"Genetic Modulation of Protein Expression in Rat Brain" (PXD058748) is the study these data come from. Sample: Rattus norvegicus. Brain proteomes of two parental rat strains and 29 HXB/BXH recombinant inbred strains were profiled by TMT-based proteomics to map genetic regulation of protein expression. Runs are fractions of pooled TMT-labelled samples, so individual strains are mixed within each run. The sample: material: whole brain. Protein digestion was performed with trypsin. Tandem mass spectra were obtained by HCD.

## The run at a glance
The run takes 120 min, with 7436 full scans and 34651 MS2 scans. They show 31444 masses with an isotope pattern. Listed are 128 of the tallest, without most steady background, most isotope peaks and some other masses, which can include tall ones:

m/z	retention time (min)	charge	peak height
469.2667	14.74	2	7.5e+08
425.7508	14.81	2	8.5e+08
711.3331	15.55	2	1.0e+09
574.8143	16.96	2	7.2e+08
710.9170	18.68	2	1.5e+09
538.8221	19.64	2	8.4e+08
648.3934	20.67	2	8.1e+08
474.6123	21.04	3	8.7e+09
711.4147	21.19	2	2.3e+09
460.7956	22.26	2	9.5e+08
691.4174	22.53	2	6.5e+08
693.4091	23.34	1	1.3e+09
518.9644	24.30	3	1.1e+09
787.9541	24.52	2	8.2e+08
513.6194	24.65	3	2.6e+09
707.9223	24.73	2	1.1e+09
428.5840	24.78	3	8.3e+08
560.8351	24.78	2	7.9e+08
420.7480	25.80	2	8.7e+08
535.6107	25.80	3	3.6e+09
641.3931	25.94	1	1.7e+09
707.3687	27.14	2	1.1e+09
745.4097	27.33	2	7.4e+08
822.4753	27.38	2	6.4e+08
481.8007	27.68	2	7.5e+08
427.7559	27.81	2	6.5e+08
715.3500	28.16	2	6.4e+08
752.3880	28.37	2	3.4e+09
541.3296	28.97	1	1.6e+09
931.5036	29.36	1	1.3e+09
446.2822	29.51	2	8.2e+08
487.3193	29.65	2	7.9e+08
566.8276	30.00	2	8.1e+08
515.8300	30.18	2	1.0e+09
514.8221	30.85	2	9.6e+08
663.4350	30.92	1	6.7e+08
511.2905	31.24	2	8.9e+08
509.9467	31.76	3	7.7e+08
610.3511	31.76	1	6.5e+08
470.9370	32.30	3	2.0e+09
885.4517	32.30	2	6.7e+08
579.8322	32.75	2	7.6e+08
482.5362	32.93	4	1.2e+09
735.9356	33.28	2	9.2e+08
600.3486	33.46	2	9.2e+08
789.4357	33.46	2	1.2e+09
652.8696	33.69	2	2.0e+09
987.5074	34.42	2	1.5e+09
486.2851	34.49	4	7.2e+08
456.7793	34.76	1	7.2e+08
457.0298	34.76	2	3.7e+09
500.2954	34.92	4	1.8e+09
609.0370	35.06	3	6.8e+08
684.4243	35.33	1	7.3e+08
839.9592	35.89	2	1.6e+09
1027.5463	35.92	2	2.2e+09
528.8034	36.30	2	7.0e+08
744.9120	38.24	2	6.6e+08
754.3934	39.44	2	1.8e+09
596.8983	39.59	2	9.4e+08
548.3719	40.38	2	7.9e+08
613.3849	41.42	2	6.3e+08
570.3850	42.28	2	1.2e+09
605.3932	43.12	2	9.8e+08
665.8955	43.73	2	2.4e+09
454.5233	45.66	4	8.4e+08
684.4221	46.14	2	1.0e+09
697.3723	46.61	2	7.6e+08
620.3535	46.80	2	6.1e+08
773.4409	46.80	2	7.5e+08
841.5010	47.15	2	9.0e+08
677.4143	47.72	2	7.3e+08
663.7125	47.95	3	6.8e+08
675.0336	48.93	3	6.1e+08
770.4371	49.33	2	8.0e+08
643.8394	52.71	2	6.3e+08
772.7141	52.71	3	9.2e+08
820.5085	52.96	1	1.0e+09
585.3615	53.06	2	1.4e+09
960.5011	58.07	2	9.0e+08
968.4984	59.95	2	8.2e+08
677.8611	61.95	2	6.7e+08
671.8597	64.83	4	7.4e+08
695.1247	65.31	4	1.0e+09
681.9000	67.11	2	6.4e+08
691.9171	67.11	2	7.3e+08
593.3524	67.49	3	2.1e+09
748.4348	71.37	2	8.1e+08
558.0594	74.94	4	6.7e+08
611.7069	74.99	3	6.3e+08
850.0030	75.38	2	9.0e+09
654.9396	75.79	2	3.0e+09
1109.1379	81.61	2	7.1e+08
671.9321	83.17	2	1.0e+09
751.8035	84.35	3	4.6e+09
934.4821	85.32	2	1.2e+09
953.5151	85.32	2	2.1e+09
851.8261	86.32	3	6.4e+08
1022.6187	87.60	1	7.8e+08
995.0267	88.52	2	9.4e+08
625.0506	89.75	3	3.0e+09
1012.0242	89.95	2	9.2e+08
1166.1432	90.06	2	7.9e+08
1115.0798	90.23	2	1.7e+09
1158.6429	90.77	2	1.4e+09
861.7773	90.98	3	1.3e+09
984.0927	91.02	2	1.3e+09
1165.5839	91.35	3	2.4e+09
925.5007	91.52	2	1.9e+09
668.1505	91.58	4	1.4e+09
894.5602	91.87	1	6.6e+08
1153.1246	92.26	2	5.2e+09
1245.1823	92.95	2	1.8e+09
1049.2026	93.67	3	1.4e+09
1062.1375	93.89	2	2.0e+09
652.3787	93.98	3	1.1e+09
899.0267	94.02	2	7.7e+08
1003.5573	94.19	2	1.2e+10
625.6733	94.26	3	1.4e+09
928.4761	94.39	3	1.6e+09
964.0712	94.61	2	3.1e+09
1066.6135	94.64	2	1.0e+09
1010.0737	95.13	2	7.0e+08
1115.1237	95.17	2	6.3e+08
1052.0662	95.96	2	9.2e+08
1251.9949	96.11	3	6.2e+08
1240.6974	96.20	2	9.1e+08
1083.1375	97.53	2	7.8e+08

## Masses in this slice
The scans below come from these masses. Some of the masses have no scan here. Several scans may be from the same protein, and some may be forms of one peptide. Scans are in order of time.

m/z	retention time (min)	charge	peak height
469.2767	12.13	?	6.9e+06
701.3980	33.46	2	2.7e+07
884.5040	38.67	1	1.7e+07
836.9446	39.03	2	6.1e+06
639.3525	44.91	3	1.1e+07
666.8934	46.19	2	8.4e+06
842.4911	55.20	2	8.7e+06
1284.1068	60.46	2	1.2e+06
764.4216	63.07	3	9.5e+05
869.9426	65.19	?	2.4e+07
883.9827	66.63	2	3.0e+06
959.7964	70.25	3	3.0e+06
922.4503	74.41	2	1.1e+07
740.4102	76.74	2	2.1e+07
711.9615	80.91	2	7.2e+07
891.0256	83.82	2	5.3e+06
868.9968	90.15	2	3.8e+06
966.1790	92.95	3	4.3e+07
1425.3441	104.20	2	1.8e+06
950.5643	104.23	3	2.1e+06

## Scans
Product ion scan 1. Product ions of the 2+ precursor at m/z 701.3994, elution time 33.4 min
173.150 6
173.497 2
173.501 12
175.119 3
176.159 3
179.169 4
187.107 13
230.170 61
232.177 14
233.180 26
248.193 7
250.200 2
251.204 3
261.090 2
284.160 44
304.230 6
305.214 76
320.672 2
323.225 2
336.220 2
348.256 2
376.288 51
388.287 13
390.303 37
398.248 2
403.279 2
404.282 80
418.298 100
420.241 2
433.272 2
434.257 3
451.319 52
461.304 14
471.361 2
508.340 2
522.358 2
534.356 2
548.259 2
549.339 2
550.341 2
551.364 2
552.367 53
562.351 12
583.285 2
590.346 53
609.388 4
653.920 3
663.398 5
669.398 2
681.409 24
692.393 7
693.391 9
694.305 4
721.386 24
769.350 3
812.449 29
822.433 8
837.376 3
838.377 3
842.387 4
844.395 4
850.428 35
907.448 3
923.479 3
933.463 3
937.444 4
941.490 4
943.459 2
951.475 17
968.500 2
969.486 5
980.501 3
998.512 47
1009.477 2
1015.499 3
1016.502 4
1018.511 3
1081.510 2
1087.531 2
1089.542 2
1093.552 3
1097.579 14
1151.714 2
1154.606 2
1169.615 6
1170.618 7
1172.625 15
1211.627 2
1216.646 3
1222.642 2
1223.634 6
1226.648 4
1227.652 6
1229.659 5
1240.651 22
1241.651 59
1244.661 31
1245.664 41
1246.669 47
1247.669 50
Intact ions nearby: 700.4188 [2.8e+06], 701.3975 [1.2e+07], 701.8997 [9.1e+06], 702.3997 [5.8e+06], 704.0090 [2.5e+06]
Matched peaks:
  451.319 y1+
  552.367 y2+
  681.409 y3+
  812.449 y4+
  941.490 y5+
  998.512 y6+
  404.282 b1+
  461.304 b2+
  590.346 b3+
  721.386 b4+
  850.428 b5+
  951.475 b6+
  534.356 y2-H2O+
  663.398 y3-H2O+
  923.479 y5-H2O+
  980.501 y6-H2O+
  933.463 b6-H2O+
  376.288 a1+
  562.351 a3+
  693.391 a4+
  822.433 a5+
  692.393 p-H2O++
  305.214 tag ion
Peptide: (tmtpro)-VGEMETK(tmtpro)
Probability: 99%
Source protein: KH domain-containing RNA-binding protein QKI (Qki, Q91XU1)

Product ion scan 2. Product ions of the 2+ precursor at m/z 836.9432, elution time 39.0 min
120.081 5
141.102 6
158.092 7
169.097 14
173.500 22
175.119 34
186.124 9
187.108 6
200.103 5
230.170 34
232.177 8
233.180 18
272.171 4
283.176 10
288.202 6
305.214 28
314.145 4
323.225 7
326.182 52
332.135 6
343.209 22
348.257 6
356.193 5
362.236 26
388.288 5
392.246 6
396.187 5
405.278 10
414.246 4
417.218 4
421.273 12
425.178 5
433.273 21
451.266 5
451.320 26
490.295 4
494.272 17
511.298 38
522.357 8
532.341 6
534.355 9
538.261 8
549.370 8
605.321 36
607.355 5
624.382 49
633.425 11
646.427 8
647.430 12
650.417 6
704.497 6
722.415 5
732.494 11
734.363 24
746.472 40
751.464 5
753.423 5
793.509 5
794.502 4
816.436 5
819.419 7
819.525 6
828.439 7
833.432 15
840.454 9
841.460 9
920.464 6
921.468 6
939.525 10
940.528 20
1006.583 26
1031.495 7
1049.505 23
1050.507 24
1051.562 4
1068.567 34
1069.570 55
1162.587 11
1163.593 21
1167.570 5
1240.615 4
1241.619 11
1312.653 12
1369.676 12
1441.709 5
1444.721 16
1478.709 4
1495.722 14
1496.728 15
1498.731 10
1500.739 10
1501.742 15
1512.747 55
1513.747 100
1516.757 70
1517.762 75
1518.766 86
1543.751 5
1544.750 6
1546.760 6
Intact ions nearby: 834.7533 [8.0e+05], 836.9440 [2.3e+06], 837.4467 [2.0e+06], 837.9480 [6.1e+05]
Matched peaks:
  175.119 y1+
  343.209 y3+
  414.246 y4+
  511.298 y5+
  624.382 y6+
  753.423 y7+
  840.454 y8+
  939.525 y9+
  1068.567 y10+
  1240.615 y12+
  362.236 b1+
  433.273 b2+
  490.295 b3+
  605.321 b4+
  734.363 b5+
  833.432 b6+
  920.464 b7+
  1049.505 b8+
  1162.587 b9+
  158.092 y1-NH3+
  326.182 y3-NH3+
  494.272 y5-NH3+
  607.355 y6-NH3+
  1031.495 b8-H2O+
  405.278 a2+
  305.214 tag ion
  841.460 y8+ isotope
  921.468 b7+ isotope
  1050.507 b8+ isotope
Peptide: (tmtpro)-GAGDEVSELPAPAR
Probability: 99%
Source protein: CACN subunit beta associated regulatory protein (Cbarp, F1MAS1)

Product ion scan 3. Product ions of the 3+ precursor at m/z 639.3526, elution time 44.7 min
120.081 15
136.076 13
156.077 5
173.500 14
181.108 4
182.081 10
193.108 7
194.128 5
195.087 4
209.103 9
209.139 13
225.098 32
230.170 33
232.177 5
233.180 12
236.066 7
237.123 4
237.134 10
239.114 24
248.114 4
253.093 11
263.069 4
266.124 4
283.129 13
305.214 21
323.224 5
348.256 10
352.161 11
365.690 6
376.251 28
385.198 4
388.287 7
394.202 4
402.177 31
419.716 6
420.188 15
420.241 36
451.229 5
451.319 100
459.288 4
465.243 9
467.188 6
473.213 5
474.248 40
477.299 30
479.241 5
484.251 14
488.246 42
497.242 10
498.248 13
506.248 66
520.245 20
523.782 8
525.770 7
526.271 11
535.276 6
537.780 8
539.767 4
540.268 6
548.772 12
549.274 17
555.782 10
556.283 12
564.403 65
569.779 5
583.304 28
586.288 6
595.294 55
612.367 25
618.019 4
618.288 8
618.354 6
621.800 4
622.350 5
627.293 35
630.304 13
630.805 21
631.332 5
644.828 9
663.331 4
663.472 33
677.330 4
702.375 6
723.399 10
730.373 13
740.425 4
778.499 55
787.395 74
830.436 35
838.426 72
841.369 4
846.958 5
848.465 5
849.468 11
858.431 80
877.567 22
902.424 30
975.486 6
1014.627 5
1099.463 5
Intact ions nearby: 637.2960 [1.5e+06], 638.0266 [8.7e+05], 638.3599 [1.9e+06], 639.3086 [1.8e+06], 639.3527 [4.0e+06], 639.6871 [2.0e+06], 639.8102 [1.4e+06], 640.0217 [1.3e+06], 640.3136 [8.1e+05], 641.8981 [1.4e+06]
Matched peaks:
  451.319 y1+
  564.403 y2+
  663.472 y3+
  778.499 y4+
  877.567 y5+
  1014.627 y6+
  376.251 b1+
  477.299 b2+
  787.395 b4+
  902.424 b5+
  520.245 b6++
  569.779 b7++
  627.293 b8++
  459.288 b2-H2O+
  622.350 b3-H2O+
  723.399 b4-CH4SO+
  838.426 b5-CH4SO+
  975.486 b6-CH4SO+
  618.288 b8-H2O++
  348.256 a1+
  612.367 a3+
  618.019 p-CH4SO+++
  352.161 internal DHV
  451.229 internal HVDV
  467.188 internal DHVD
  136.076 imm(Y)
  305.214 tag ion
  618.354 p-CH4SO+++ isotope
Peptide: (tmtpro)-ATYM(ox)DHVDVIK(tmtpro)
Probability: 99%
Source protein: Outer kinetochore KNL1 complex subunit ZWINT (Zwint, Q8VIL3)

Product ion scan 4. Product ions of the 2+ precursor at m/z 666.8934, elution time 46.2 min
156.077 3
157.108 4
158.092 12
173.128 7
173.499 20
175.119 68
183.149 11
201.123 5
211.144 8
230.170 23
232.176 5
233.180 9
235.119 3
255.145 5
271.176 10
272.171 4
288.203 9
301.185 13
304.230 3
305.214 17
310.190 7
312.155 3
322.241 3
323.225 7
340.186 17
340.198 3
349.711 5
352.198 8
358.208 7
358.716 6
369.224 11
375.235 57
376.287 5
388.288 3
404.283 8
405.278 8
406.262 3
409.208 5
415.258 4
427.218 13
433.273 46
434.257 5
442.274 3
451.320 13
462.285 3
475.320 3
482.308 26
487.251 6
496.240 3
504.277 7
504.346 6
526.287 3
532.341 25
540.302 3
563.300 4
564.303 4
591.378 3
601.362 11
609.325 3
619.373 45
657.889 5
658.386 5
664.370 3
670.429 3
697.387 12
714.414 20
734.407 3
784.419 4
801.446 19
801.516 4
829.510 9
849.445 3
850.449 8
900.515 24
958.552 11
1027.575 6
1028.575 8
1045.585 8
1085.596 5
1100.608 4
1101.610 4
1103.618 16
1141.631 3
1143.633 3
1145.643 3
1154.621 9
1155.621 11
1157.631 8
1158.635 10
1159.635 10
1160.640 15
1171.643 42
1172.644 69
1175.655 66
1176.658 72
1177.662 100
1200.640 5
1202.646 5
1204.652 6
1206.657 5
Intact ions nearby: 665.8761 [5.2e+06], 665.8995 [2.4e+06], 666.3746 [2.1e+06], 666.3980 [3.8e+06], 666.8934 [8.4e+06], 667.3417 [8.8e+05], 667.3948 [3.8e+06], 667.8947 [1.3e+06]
Matched peaks:
  175.119 y1+
  288.203 y2+
  375.235 y3+
  504.277 y4+
  714.414 y6+
  801.446 y7+
  900.515 y8+
  433.273 b1+
  532.341 b2+
  619.373 b3+
  829.510 b5+
  958.552 b6+
  1045.585 b7+
  157.108 y1-H2O+
  158.092 y1-NH3+
  271.176 y2-NH3+
  358.208 y3-NH3+
  487.251 y4-NH3+
  697.387 y6-NH3+
  784.419 y7-NH3+
  601.362 b3-H2O+
  1027.575 b7-H2O+
  1141.631 b8-NH3+
  405.278 a1+
  504.346 a2+
  591.378 a3+
  801.516 a5+
  657.889 p-H2O++
  658.386 p-NH3++
  340.186 internal PIE
  427.218 internal SPIE
  540.302 internal PIESL
  305.214 tag ion
Peptide: (tmtpro)-QVSPIESLR
Probability: 99%
Source protein: Vacuolar protein sorting-associated protein 33B (Vps33b, Q63616)

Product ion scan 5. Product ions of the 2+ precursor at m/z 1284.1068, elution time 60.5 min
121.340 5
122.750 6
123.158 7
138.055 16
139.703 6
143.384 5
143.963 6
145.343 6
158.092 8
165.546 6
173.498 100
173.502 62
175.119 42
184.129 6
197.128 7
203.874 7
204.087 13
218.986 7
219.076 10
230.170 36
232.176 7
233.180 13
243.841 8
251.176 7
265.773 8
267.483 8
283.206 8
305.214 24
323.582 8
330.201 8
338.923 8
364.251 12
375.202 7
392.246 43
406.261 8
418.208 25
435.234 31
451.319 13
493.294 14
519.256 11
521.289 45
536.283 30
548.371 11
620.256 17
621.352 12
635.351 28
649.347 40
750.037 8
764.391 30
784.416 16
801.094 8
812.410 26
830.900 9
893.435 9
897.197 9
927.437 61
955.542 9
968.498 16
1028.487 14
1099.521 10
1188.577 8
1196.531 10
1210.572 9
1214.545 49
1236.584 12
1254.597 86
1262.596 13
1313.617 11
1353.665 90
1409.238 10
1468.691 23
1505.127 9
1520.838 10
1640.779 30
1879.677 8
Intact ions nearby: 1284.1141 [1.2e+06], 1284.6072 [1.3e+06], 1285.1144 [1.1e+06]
Matched peaks:
  175.119 y1+
  435.234 y3+
  536.283 y4+
  635.351 y5+
  764.391 y6+
  893.435 y7+
  1254.597 y10+
  1353.665 y11+
  1468.691 y12+
  1640.779 y14+
  392.246 b1+
  521.289 b2+
  649.347 b3+
  812.410 b4+
  927.437 b5+
  1028.487 b6+
  1099.521 b7+
  1214.545 b8+
  1313.617 b9+
  158.092 y1-NH3+
  418.208 y3-NH3+
  519.256 y4-NH3+
  1236.584 y10-H2O+
  1196.531 b8-H2O+
  364.251 a1+
  493.294 a2+
  621.352 a3+
  784.416 a4+
  197.128 internal VP
  620.256 internal PTYEE
  305.214 tag ion
Peptide: (tmtpro)-SEQYDTADVPTYEEVTPYR
Probability: 99%
Source protein: MAGUK p55 subfamily member 7 (Mpp7, Q5U2Y3)

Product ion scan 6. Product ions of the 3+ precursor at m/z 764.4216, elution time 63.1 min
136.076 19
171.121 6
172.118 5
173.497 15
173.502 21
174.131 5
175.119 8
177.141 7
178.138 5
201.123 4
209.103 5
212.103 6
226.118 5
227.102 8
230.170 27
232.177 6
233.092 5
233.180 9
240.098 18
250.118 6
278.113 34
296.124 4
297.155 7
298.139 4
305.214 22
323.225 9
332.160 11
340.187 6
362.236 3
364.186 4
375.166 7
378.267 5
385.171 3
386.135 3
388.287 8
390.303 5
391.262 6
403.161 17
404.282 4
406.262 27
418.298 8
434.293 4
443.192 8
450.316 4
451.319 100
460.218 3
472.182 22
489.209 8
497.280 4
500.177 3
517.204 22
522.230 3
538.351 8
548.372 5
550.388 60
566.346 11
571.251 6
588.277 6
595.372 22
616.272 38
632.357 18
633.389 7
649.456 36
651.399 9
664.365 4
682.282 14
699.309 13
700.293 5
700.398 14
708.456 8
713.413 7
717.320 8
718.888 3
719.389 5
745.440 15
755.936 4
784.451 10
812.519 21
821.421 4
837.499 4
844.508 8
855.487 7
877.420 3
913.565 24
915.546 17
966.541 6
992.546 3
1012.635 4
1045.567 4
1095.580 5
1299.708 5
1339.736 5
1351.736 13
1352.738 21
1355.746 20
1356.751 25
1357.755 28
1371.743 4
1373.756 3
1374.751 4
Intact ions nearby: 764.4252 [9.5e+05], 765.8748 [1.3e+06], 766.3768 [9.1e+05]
Matched peaks:
  451.319 y1+
  566.346 y2+
  713.413 y3+
  784.451 y4+
  855.487 y5+
  992.546 y6+
  406.262 b1+
  632.357 b3+
  745.440 b4+
  844.508 b5+
  915.546 b6+
  1299.708 b10+
  718.888 b11++
  434.293 y1-NH3+
  1045.567 y7-H2O+
  378.267 a1+
  298.139 internal APE
  340.187 internal PEI
  385.171 internal APES
  522.230 internal PESAH
  305.214 tag ion
  719.389 b11++ isotope
Peptide: (tmtpro)-TPEIVAPESAHAAFDK(tmtpro)
Probability: 99%
Source protein: Sphingosine-1-phosphate lyase 1 (Sgpl1, Q8CHN6)

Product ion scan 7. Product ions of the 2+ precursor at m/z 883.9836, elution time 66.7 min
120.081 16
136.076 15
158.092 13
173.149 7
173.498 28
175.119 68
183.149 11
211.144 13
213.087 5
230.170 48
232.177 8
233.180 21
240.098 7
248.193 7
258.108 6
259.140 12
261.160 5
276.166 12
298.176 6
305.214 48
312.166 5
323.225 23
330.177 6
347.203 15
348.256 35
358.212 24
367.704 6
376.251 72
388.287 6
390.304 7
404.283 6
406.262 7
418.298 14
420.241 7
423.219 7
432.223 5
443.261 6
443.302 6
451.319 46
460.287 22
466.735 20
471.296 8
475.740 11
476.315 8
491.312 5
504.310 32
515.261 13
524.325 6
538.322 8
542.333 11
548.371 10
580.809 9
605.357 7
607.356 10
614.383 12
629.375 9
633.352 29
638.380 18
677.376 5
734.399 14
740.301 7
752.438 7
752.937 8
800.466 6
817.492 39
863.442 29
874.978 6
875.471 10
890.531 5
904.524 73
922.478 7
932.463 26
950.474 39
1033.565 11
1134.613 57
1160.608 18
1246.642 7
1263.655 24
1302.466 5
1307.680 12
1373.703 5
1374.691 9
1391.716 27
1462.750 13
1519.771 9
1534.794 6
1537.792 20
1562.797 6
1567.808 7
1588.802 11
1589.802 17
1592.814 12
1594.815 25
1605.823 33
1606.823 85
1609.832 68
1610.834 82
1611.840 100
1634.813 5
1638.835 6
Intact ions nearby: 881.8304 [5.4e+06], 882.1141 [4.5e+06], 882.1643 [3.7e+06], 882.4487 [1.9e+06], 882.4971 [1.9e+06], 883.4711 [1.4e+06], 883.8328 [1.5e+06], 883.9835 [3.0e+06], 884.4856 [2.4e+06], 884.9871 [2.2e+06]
Matched peaks:
  175.119 y1+
  276.166 y2+
  347.203 y3+
  460.287 y4+
  607.356 y5+
  817.492 y7+
  904.524 y8+
  1033.565 y9+
  1134.613 y10+
  1263.655 y11+
  1391.716 y12+
  376.251 b1+
  504.310 b2+
  633.352 b3+
  734.399 b4+
  863.442 b5+
  950.474 b6+
  1160.608 b8+
  1307.680 b9+
  158.092 y1-NH3+
  259.140 y2-NH3+
  330.177 y3-NH3+
  443.261 y4-NH3+
  800.466 y7-NH3+
  1373.703 y12-H2O+
  1374.691 y12-NH3+
  932.463 b6-H2O+
  348.256 a1+
  476.315 a2+
  605.357 a3+
  922.478 a6+
  874.978 p-H2O++
  875.471 p-NH3++
  183.149 internal PL-CO
  211.144 internal PL
  240.098 internal QE-H2O
  258.108 internal QE
  261.160 internal LF
  298.176 internal SPL
  358.212 internal PLF
  471.296 internal PLFL
  542.333 internal PLFLA
  120.081 imm(F)
  305.214 tag ion
Peptide: (tmtpro)-AQETESPLFLATR
Probability: 99%
Source protein: Exportin-4 (Xpo4, A0ABK0LER7)

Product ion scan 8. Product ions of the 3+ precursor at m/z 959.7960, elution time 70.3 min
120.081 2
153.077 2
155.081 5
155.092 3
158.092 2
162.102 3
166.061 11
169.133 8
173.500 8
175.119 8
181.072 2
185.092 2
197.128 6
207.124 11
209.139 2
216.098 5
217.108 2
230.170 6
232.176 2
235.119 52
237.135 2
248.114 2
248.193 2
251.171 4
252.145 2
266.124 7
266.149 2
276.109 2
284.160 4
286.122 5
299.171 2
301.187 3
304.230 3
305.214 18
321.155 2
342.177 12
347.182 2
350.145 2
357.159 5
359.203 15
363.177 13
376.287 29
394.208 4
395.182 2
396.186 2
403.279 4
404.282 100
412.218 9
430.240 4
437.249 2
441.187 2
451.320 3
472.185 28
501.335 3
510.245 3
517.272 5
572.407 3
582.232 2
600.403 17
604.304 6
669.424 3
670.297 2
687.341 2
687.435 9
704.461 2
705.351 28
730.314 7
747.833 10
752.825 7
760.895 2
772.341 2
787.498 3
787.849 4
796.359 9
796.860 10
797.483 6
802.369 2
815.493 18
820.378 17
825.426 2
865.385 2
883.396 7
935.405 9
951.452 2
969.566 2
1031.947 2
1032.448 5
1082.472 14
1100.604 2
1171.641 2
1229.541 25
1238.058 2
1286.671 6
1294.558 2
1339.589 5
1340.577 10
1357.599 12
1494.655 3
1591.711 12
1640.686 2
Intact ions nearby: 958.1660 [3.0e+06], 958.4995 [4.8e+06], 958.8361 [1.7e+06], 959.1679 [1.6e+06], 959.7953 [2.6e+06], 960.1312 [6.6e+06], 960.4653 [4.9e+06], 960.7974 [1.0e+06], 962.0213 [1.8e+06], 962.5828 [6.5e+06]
Matched peaks:
  175.119 y1+
  359.203 y3+
  430.240 y4+
  517.272 y5+
  604.304 y6+
  705.351 y7+
  820.378 y8+
  935.405 y9+
  1082.472 y10+
  1229.541 y11+
  1357.599 y12+
  1494.655 y13+
  747.833 y13++
  1591.711 y14+
  796.359 y14++
  1031.947 y19++
  404.282 b1+
  501.335 b2+
  600.403 b3+
  687.435 b4+
  815.493 b5+
  969.566 b7+
  1100.604 b8+
  1171.641 b9+
  1286.671 b10+
  760.895 b12++
  158.092 y1-NH3+
  342.177 y3-NH3+
  687.341 y7-H2O+
  802.369 y8-H2O+
  1339.589 y12-H2O+
  1340.577 y12-NH3+
  670.297 y12-H2O++
  787.849 y14-NH3++
  669.424 b4-H2O+
  797.483 b5-H2O+
  376.287 a1+
  572.407 a3+
  787.498 a5+
  155.081 internal PG
  169.133 internal PV-CO
  185.092 internal PS
  197.128 internal PV
  207.124 internal PH-CO
  216.098 internal SQ
  235.119 internal PH
  266.124 internal HQ
  266.149 internal PVS-H2O
  284.160 internal PVS
  286.122 internal PGM
  350.145 internal DPH
  357.159 internal PGMA
  363.177 internal PHQ
  412.218 internal PVSQ
  472.185 internal PGMAD
  510.245 internal PHQF
  772.341 internal PHQFFD
  120.081 imm(F)
  305.214 tag ion
  796.860 y14++ isotope
  1032.448 y19++ isotope
Peptide: (tmtpro)-VPVSQPGMADPHQFFDDTSSAPSR
Probability: 99%
Source protein: Protein YIF1B (Yif1b, Q6PEC3)

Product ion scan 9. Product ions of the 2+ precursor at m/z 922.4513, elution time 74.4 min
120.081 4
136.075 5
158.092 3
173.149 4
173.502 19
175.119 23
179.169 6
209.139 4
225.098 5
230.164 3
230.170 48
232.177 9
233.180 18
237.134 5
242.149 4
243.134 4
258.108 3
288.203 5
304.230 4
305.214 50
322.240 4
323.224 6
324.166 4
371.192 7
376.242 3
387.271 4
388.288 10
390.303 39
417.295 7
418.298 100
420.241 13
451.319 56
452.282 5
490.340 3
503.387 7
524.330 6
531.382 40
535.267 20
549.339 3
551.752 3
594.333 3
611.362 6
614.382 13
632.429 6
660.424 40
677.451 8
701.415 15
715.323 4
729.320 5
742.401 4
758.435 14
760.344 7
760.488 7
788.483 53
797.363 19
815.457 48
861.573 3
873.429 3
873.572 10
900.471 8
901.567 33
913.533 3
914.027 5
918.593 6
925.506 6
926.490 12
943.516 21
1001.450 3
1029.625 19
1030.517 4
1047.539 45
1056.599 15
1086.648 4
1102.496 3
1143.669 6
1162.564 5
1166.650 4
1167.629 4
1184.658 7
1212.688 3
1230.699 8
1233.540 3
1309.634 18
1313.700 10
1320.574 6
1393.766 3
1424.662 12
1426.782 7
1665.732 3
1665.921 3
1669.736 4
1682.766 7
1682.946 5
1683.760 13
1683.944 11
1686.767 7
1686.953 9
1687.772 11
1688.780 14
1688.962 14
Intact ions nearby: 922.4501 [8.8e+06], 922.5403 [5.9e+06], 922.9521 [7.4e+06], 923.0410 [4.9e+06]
Matched peaks:
  175.119 y1+
  288.203 y2+
  387.271 y3+
  524.330 y4+
  611.362 y5+
  742.401 y6+
  900.471 y8+
  1047.539 y9+
  1162.564 y10+
  1309.634 y11+
  1424.662 y12+
  420.241 b1+
  535.267 b2+
  797.363 b4+
  1001.450 b6+
  1102.496 b7+
  1233.540 b8+
  1320.574 b9+
  729.320 b10++
  158.092 y1-NH3+
  594.333 y5-NH3+
  1030.517 y9-NH3+
  120.081 imm(F)
  305.214 tag ion
Peptide: (tmtpro)-DDFDFGTMSHVIR
Probability: 99%
Source protein: proton-translocating NAD(P)(+) transhydrogenase (Nnt, A0A8I6A0P0)

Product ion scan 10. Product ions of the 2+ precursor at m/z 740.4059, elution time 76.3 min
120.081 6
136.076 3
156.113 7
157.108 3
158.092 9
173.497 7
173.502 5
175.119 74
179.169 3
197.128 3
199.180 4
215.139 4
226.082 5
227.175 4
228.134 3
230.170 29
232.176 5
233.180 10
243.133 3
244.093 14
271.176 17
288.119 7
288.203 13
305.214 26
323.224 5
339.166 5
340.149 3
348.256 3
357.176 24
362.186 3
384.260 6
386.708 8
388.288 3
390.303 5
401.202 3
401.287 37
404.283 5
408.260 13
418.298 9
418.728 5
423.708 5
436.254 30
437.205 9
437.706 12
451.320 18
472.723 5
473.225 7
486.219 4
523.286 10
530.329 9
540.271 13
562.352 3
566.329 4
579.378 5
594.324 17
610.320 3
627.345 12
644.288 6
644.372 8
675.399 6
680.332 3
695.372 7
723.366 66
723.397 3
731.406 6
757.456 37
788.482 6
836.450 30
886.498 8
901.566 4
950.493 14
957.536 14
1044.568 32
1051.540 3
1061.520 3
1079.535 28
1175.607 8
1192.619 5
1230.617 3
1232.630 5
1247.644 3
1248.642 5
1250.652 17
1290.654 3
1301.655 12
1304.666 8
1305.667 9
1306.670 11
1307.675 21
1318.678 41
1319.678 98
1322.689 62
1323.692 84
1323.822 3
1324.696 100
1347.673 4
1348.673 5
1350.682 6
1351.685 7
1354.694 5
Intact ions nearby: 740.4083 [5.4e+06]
Matched peaks:
  175.119 y1+
  288.203 y2+
  401.287 y3+
  530.329 y4+
  644.372 y5+
  757.456 y6+
  886.498 y7+
  957.536 y8+
  1044.568 y9+
  436.254 b1+
  523.286 b2+
  594.324 b3+
  723.366 b4+
  836.450 b5+
  950.493 b6+
  1079.535 b7+
  1192.619 b8+
  157.108 y1-H2O+
  158.092 y1-NH3+
  271.176 y2-NH3+
  384.260 y3-NH3+
  627.345 y5-NH3+
  1061.520 b7-H2O+
  408.260 a1+
  566.329 a3+
  695.372 a4+
  1051.540 a7+
  731.406 p-H2O++
  288.119 internal SAE
  339.166 internal EIN-H2O
  357.176 internal EIN
  401.202 internal SAEI
  486.219 internal EINE
  305.214 tag ion
Peptide: (tmtpro)-MSAEINEIIR
Probability: 90%
Source protein: Vinculin (Vcl, P85972)

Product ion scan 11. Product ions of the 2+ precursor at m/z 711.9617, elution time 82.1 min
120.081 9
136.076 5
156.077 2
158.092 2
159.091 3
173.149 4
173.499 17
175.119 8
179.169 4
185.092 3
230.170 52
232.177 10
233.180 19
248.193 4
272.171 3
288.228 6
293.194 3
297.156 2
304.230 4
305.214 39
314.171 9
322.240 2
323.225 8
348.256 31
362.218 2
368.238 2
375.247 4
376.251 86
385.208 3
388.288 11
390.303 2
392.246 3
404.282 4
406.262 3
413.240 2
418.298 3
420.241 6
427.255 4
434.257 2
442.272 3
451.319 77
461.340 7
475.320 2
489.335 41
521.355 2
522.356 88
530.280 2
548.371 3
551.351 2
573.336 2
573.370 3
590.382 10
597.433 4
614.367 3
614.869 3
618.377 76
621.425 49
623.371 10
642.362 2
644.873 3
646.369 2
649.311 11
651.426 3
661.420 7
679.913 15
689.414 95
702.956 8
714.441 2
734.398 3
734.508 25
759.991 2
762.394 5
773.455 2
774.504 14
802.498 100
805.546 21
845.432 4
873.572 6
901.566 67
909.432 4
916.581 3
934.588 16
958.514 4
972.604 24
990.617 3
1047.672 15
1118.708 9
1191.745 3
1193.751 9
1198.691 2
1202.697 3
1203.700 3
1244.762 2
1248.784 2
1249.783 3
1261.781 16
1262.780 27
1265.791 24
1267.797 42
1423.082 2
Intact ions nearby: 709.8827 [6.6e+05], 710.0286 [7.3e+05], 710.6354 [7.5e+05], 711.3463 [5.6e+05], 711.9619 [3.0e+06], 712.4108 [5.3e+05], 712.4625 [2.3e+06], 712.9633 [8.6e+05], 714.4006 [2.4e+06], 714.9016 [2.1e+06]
Matched peaks:
  451.319 y1+
  522.356 y2+
  621.425 y3+
  734.508 y4+
  805.546 y5+
  934.588 y6+
  1047.672 y7+
  376.251 b1+
  489.335 b2+
  618.377 b3+
  689.414 b4+
  802.498 b5+
  901.566 b6+
  972.604 b7+
  916.581 y6-H2O+
  348.256 a1+
  461.340 a2+
  590.382 a3+
  661.420 a4+
  774.504 a5+
  873.572 a6+
  702.956 p-H2O++
  314.171 internal LEA
  413.240 internal EALV
  427.255 internal LEAL
  305.214 tag ion
Peptide: (tmtpro)-ALEALVAK(tmtpro)
Probability: 99%
Source protein: Aldo-keto reductase family 1 member A1 (Akr1a1, P51635)

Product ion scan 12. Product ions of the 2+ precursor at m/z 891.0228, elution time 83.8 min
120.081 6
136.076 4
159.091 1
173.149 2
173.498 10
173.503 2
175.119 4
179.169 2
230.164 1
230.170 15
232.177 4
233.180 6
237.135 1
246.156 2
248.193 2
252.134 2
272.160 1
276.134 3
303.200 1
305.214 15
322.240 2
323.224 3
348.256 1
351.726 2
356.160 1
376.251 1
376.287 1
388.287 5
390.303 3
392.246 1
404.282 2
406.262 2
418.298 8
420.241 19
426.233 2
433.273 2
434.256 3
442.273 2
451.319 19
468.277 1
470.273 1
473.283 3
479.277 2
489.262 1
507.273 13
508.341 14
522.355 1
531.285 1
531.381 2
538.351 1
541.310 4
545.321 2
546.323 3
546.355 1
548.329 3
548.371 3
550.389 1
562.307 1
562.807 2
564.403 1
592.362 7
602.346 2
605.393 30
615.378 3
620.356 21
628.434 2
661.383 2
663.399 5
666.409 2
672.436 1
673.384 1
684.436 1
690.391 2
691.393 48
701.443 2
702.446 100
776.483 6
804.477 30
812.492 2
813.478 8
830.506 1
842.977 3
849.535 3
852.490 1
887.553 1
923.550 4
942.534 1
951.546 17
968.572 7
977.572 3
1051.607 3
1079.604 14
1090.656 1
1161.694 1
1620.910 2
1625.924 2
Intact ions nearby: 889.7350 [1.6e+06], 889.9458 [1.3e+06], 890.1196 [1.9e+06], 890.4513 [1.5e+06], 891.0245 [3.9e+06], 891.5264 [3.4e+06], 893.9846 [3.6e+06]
Matched peaks:
  451.319 y1+
  508.341 y2+
  605.393 y3+
  702.446 y4+
  830.506 y5+
  977.572 y6+
  1090.656 y7+
  1161.694 y8+
  420.241 b1+
  507.273 b2+
  620.356 b3+
  691.393 b4+
  804.477 b5+
  951.546 b6+
  1079.604 b7+
  684.436 y4-H2O+
  813.478 y5-NH3+
  489.262 b2-H2O+
  602.346 b3-H2O+
  673.384 b4-H2O+
  392.246 a1+
  479.277 a2+
  592.362 a3+
  663.399 a4+
  776.483 a5+
  923.550 a6+
  1051.607 a7+
  252.134 internal PPG
  272.160 internal SLA
  276.134 internal FQ
  120.081 imm(F)
  305.214 tag ion
Peptide: (tmtpro)-DSLAIFQPPGK(tmtpro)
Probability: 99%
Source protein: CACN subunit beta associated regulatory protein (Cbarp, F1MAS1)

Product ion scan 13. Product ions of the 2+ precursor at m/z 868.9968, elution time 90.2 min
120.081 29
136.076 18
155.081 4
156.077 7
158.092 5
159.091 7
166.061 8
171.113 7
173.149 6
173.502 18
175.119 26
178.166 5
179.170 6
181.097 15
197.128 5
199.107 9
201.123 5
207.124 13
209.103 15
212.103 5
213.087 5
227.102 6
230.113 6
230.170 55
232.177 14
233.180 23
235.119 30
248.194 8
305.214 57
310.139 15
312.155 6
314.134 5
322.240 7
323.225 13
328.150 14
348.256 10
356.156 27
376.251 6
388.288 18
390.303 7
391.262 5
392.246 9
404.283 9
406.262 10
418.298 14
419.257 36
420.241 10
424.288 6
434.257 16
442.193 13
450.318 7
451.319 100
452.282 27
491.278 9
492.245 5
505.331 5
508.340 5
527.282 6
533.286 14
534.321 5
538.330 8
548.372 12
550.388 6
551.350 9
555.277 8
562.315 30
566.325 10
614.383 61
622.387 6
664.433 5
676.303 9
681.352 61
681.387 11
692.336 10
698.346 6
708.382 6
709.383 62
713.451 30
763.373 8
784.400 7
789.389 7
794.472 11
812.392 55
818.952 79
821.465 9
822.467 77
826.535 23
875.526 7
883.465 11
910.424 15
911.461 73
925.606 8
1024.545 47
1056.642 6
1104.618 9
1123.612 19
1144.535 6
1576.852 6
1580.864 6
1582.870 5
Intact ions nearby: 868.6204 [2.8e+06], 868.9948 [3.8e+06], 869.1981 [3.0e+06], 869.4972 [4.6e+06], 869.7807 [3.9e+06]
Matched peaks:
  451.319 y1+
  614.383 y2+
  713.451 y3+
  826.535 y4+
  925.606 y5+
  1056.642 y6+
  419.257 b1+
  566.325 b2+
  681.352 b3+
  812.392 b4+
  911.461 b5+
  1024.545 b6+
  1123.612 b7+
  391.262 a1+
  538.330 a2+
  784.400 a4+
  883.465 a5+
  120.081 imm(F)
  136.076 imm(Y)
  305.214 tag ion
Peptide: (tmtpro)-NFDMVIVYK(tmtpro)
Probability: 99%
Source protein: FACT complex subunit (Supt16h, D4A4J0)

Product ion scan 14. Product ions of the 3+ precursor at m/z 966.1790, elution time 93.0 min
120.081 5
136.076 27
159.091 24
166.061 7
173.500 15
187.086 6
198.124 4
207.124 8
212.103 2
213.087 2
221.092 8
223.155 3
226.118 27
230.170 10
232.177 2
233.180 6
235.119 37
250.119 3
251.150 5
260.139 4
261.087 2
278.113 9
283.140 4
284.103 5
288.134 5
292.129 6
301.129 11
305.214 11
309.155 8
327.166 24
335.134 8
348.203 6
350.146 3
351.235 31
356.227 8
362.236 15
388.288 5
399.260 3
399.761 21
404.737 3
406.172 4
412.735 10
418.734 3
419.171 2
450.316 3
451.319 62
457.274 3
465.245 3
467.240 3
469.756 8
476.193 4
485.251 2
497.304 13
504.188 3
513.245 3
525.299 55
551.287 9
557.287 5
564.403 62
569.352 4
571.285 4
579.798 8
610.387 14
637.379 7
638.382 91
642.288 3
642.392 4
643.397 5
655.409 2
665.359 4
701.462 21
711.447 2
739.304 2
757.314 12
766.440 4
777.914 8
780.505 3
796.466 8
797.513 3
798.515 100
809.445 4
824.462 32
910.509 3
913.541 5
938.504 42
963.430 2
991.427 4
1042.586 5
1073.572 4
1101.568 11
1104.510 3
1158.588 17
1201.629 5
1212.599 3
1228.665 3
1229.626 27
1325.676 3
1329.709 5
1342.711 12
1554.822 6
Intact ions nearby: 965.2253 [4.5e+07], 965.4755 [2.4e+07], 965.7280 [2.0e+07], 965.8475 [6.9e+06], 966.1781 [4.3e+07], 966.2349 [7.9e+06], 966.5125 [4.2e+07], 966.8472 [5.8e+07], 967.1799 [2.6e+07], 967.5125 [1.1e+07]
Matched peaks:
  451.319 y1+
  564.403 y2+
  701.462 y3+
  351.235 y3++
  798.515 y4+
  399.761 y4++
  913.541 y5+
  457.274 y5++
  1042.586 y6+
  1228.665 y7+
  1329.709 y8+
  665.359 y8++
  1554.822 y10+
  777.914 y10++
  362.236 b1+
  525.299 b2+
  638.382 b3+
  824.462 b4+
  938.504 b5+
  1101.568 b6+
  1158.588 b7+
  1229.626 b8+
  1342.711 b9+
  780.505 y4-H2O+
  1212.599 b8-NH3+
  1325.676 b9-NH3+
  497.304 a2+
  610.387 a3+
  796.466 a4+
  910.509 a5+
  1073.572 a6+
  1201.629 a8+
  198.124 internal PQ-CO
  207.124 internal PH-CO
  213.087 internal DP
  221.092 internal YG
  223.155 internal HL-CO
  226.118 internal PQ
  235.119 internal PH
  250.119 internal NY-CO
  251.150 internal HL
  260.139 internal TW-CO
  278.113 internal NY
  288.134 internal TW
  292.129 internal YGA
  301.129 internal WN
  309.155 internal PQT-H2O
  327.166 internal PQT
  335.134 internal NYG
  348.203 internal PHL
  350.146 internal DPH
  406.172 internal NYGA
  513.245 internal PQTW
  642.288 internal PQTWE
  757.314 internal PQTWED
  136.076 imm(Y)
  159.091 imm(W)
  305.214 tag ion
Peptide: (tmtpro)-GYIWNYGALPQTWEDPHLK(tmtpro)
Probability: 99%
Source protein: inorganic diphosphatase (Ppa2, D4A830)

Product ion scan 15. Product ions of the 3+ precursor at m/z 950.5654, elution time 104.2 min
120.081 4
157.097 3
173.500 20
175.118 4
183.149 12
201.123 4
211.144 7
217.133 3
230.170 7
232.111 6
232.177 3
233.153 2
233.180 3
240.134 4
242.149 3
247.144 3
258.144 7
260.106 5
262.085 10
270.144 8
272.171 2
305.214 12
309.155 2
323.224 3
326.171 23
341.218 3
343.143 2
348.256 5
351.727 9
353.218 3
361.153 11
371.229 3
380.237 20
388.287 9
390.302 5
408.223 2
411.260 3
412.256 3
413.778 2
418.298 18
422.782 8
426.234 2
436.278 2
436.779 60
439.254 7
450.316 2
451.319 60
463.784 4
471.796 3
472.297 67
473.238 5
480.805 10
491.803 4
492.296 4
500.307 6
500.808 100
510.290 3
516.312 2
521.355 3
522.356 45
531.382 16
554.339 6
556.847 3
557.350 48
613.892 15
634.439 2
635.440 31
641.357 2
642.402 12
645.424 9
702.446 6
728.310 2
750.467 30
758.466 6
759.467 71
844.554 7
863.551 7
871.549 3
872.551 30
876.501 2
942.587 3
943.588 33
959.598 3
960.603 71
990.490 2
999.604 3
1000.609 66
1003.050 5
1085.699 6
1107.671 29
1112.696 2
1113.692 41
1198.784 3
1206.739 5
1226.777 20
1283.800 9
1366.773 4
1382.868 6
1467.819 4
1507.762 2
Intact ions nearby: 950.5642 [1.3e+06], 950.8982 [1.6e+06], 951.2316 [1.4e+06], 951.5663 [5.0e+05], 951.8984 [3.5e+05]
Matched peaks:
  451.319 y1+
  522.356 y2+
  635.440 y3+
  750.467 y4+
  863.551 y5+
  960.603 y6+
  480.805 y6++
  1107.671 y7+
  554.339 y7++
  1206.739 y8+
  1366.773 y9+
  1467.819 y10+
  418.298 b1+
  531.382 b2+
  645.424 b3+
  702.446 b4+
  759.467 b5+
  872.551 b6+
  943.588 b7+
  1000.609 b8+
  1113.692 b9+
  1226.777 b10+
  1283.800 b11+
  1382.868 b12+
  942.587 y6-H2O+
  471.796 y6-H2O++
  390.302 a1+
  844.554 a6+
  1085.699 a9+
  1198.784 a10+
  157.097 internal GV
  183.149 internal PI-CO
  201.123 internal VT
  211.144 internal PI
  232.111 internal C(cam)V-CO
  240.134 internal GVT-H2O
  242.149 internal GIA
  247.144 internal VF
  258.144 internal GVT
  260.106 internal C(cam)V
  262.085 internal TC(cam)
  326.171 internal PID
  341.218 internal GLIG
  343.143 internal VTC(cam)-H2O
  361.153 internal VTC(cam)
  371.229 internal IGVT
  439.254 internal PIDL
  473.238 internal FPID
  510.290 internal PIDLA
  120.081 imm(F)
  305.214 tag ion
Peptide: (tmtpro)-LINGGIAGLIGVTC(cam)VFPIDLAK(tmtpro)
Probability: 99%
Source protein: Mitochondrial glutamate carrier 1 (Slc25a22, A0A0G2K5L2)

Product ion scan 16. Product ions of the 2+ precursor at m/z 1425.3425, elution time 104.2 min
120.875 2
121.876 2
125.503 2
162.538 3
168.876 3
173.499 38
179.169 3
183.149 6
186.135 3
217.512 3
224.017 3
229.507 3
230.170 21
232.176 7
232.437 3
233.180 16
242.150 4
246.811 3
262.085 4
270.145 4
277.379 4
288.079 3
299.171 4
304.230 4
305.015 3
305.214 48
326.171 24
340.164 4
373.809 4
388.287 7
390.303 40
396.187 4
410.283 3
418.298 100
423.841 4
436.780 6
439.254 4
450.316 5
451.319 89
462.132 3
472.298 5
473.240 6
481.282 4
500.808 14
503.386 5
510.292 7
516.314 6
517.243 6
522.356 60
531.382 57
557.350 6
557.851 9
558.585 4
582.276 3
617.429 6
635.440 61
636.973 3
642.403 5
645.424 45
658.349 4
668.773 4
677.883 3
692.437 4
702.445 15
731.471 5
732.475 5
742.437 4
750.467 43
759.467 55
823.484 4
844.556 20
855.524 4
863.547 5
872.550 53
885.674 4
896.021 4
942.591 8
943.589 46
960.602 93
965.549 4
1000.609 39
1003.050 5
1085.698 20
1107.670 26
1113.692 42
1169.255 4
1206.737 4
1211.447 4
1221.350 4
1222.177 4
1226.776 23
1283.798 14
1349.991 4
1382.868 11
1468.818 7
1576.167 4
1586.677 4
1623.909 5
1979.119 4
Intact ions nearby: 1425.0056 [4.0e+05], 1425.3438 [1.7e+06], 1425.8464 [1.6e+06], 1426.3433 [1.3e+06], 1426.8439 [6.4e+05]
Same neutral mass as scan 15, in a different charge state and at about the same time. Recurring here: that scan's y1+, y2+, y3+, y4+, y5+, y6+, y7+ and y8+.
Matched peaks:
  451.319 y1+
  522.356 y2+
  635.440 y3+
  750.467 y4+
  863.547 y5+
  960.602 y6+
  1107.670 y7+
  1206.737 y8+
  1623.909 y12+
  418.298 b1+
  531.382 b2+
  645.424 b3+
  702.445 b4+
  759.467 b5+
  872.550 b6+
  943.589 b7+
  1000.609 b8+
  1113.692 b9+
  1226.776 b10+
  1283.798 b11+
  1382.868 b12+
  942.591 y6-H2O+
  742.437 b5-NH3+
  855.524 b6-NH3+
  390.303 a1+
  503.386 a2+
  617.429 a3+
  731.471 a5+
  844.556 a6+
  1085.698 a9+
  242.150 internal GIA
  262.085 internal TC(cam)
  299.171 internal GGIA
  326.171 internal PID
  439.254 internal PIDL
  473.240 internal FPID
  510.292 internal PIDLA
  305.214 tag ion
Peptide: (tmtpro)-LINGGIAGLIGVTC(cam)VFPIDLAK(tmtpro)
Probability: 99%
Source protein: Mitochondrial glutamate carrier 1 (Slc25a22, A0A0G2K5L2)

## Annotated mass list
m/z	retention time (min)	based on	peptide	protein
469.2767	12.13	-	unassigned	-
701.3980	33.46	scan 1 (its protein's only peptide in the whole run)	(tmtpro)-VGEMETK(tmtpro)	Qki (rests on one peptide)
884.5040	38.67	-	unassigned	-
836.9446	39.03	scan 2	(tmtpro)-GAGDEVSELPAPAR	Cbarp
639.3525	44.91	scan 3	(tmtpro)-ATYM(ox)DHVDVIK(tmtpro)	Zwint
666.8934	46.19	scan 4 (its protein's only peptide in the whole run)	(tmtpro)-QVSPIESLR	Vps33b (rests on one peptide)
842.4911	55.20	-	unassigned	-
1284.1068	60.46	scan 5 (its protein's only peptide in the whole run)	(tmtpro)-SEQYDTADVPTYEEVTPYR	Mpp7 (rests on one peptide)
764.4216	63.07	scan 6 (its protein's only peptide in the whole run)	(tmtpro)-TPEIVAPESAHAAFDK(tmtpro)	Sgpl1 (rests on one peptide)
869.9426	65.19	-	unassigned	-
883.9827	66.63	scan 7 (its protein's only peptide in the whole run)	(tmtpro)-AQETESPLFLATR	Xpo4 (rests on one peptide)
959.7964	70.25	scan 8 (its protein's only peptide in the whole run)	(tmtpro)-VPVSQPGMADPHQFFDDTSSAPSR	Yif1b (rests on one peptide)
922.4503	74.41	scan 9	(tmtpro)-DDFDFGTMSHVIR	Nnt
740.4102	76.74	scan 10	(tmtpro)-MSAEINEIIR	Vcl
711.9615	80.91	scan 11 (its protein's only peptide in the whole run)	(tmtpro)-ALEALVAK(tmtpro)	Akr1a1 (rests on one peptide)
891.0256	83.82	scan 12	(tmtpro)-DSLAIFQPPGK(tmtpro)	Cbarp
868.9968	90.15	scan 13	(tmtpro)-NFDMVIVYK(tmtpro)	Supt16h
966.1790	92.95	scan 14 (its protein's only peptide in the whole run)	(tmtpro)-GYIWNYGALPQTWEDPHLK(tmtpro)	Ppa2 (rests on one peptide)
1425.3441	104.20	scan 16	(tmtpro)-LINGGIAGLIGVTC(cam)VFPIDLAK(tmtpro)	Slc25a22
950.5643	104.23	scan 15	(tmtpro)-LINGGIAGLIGVTC(cam)VFPIDLAK(tmtpro)	Slc25a22

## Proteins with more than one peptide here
- Scans 2 and 12: 2 peptides of CACN subunit beta associated regulatory protein (Cbarp, F1MAS1). These scans cover residues 201-211 and 508-521 of its 700 residues.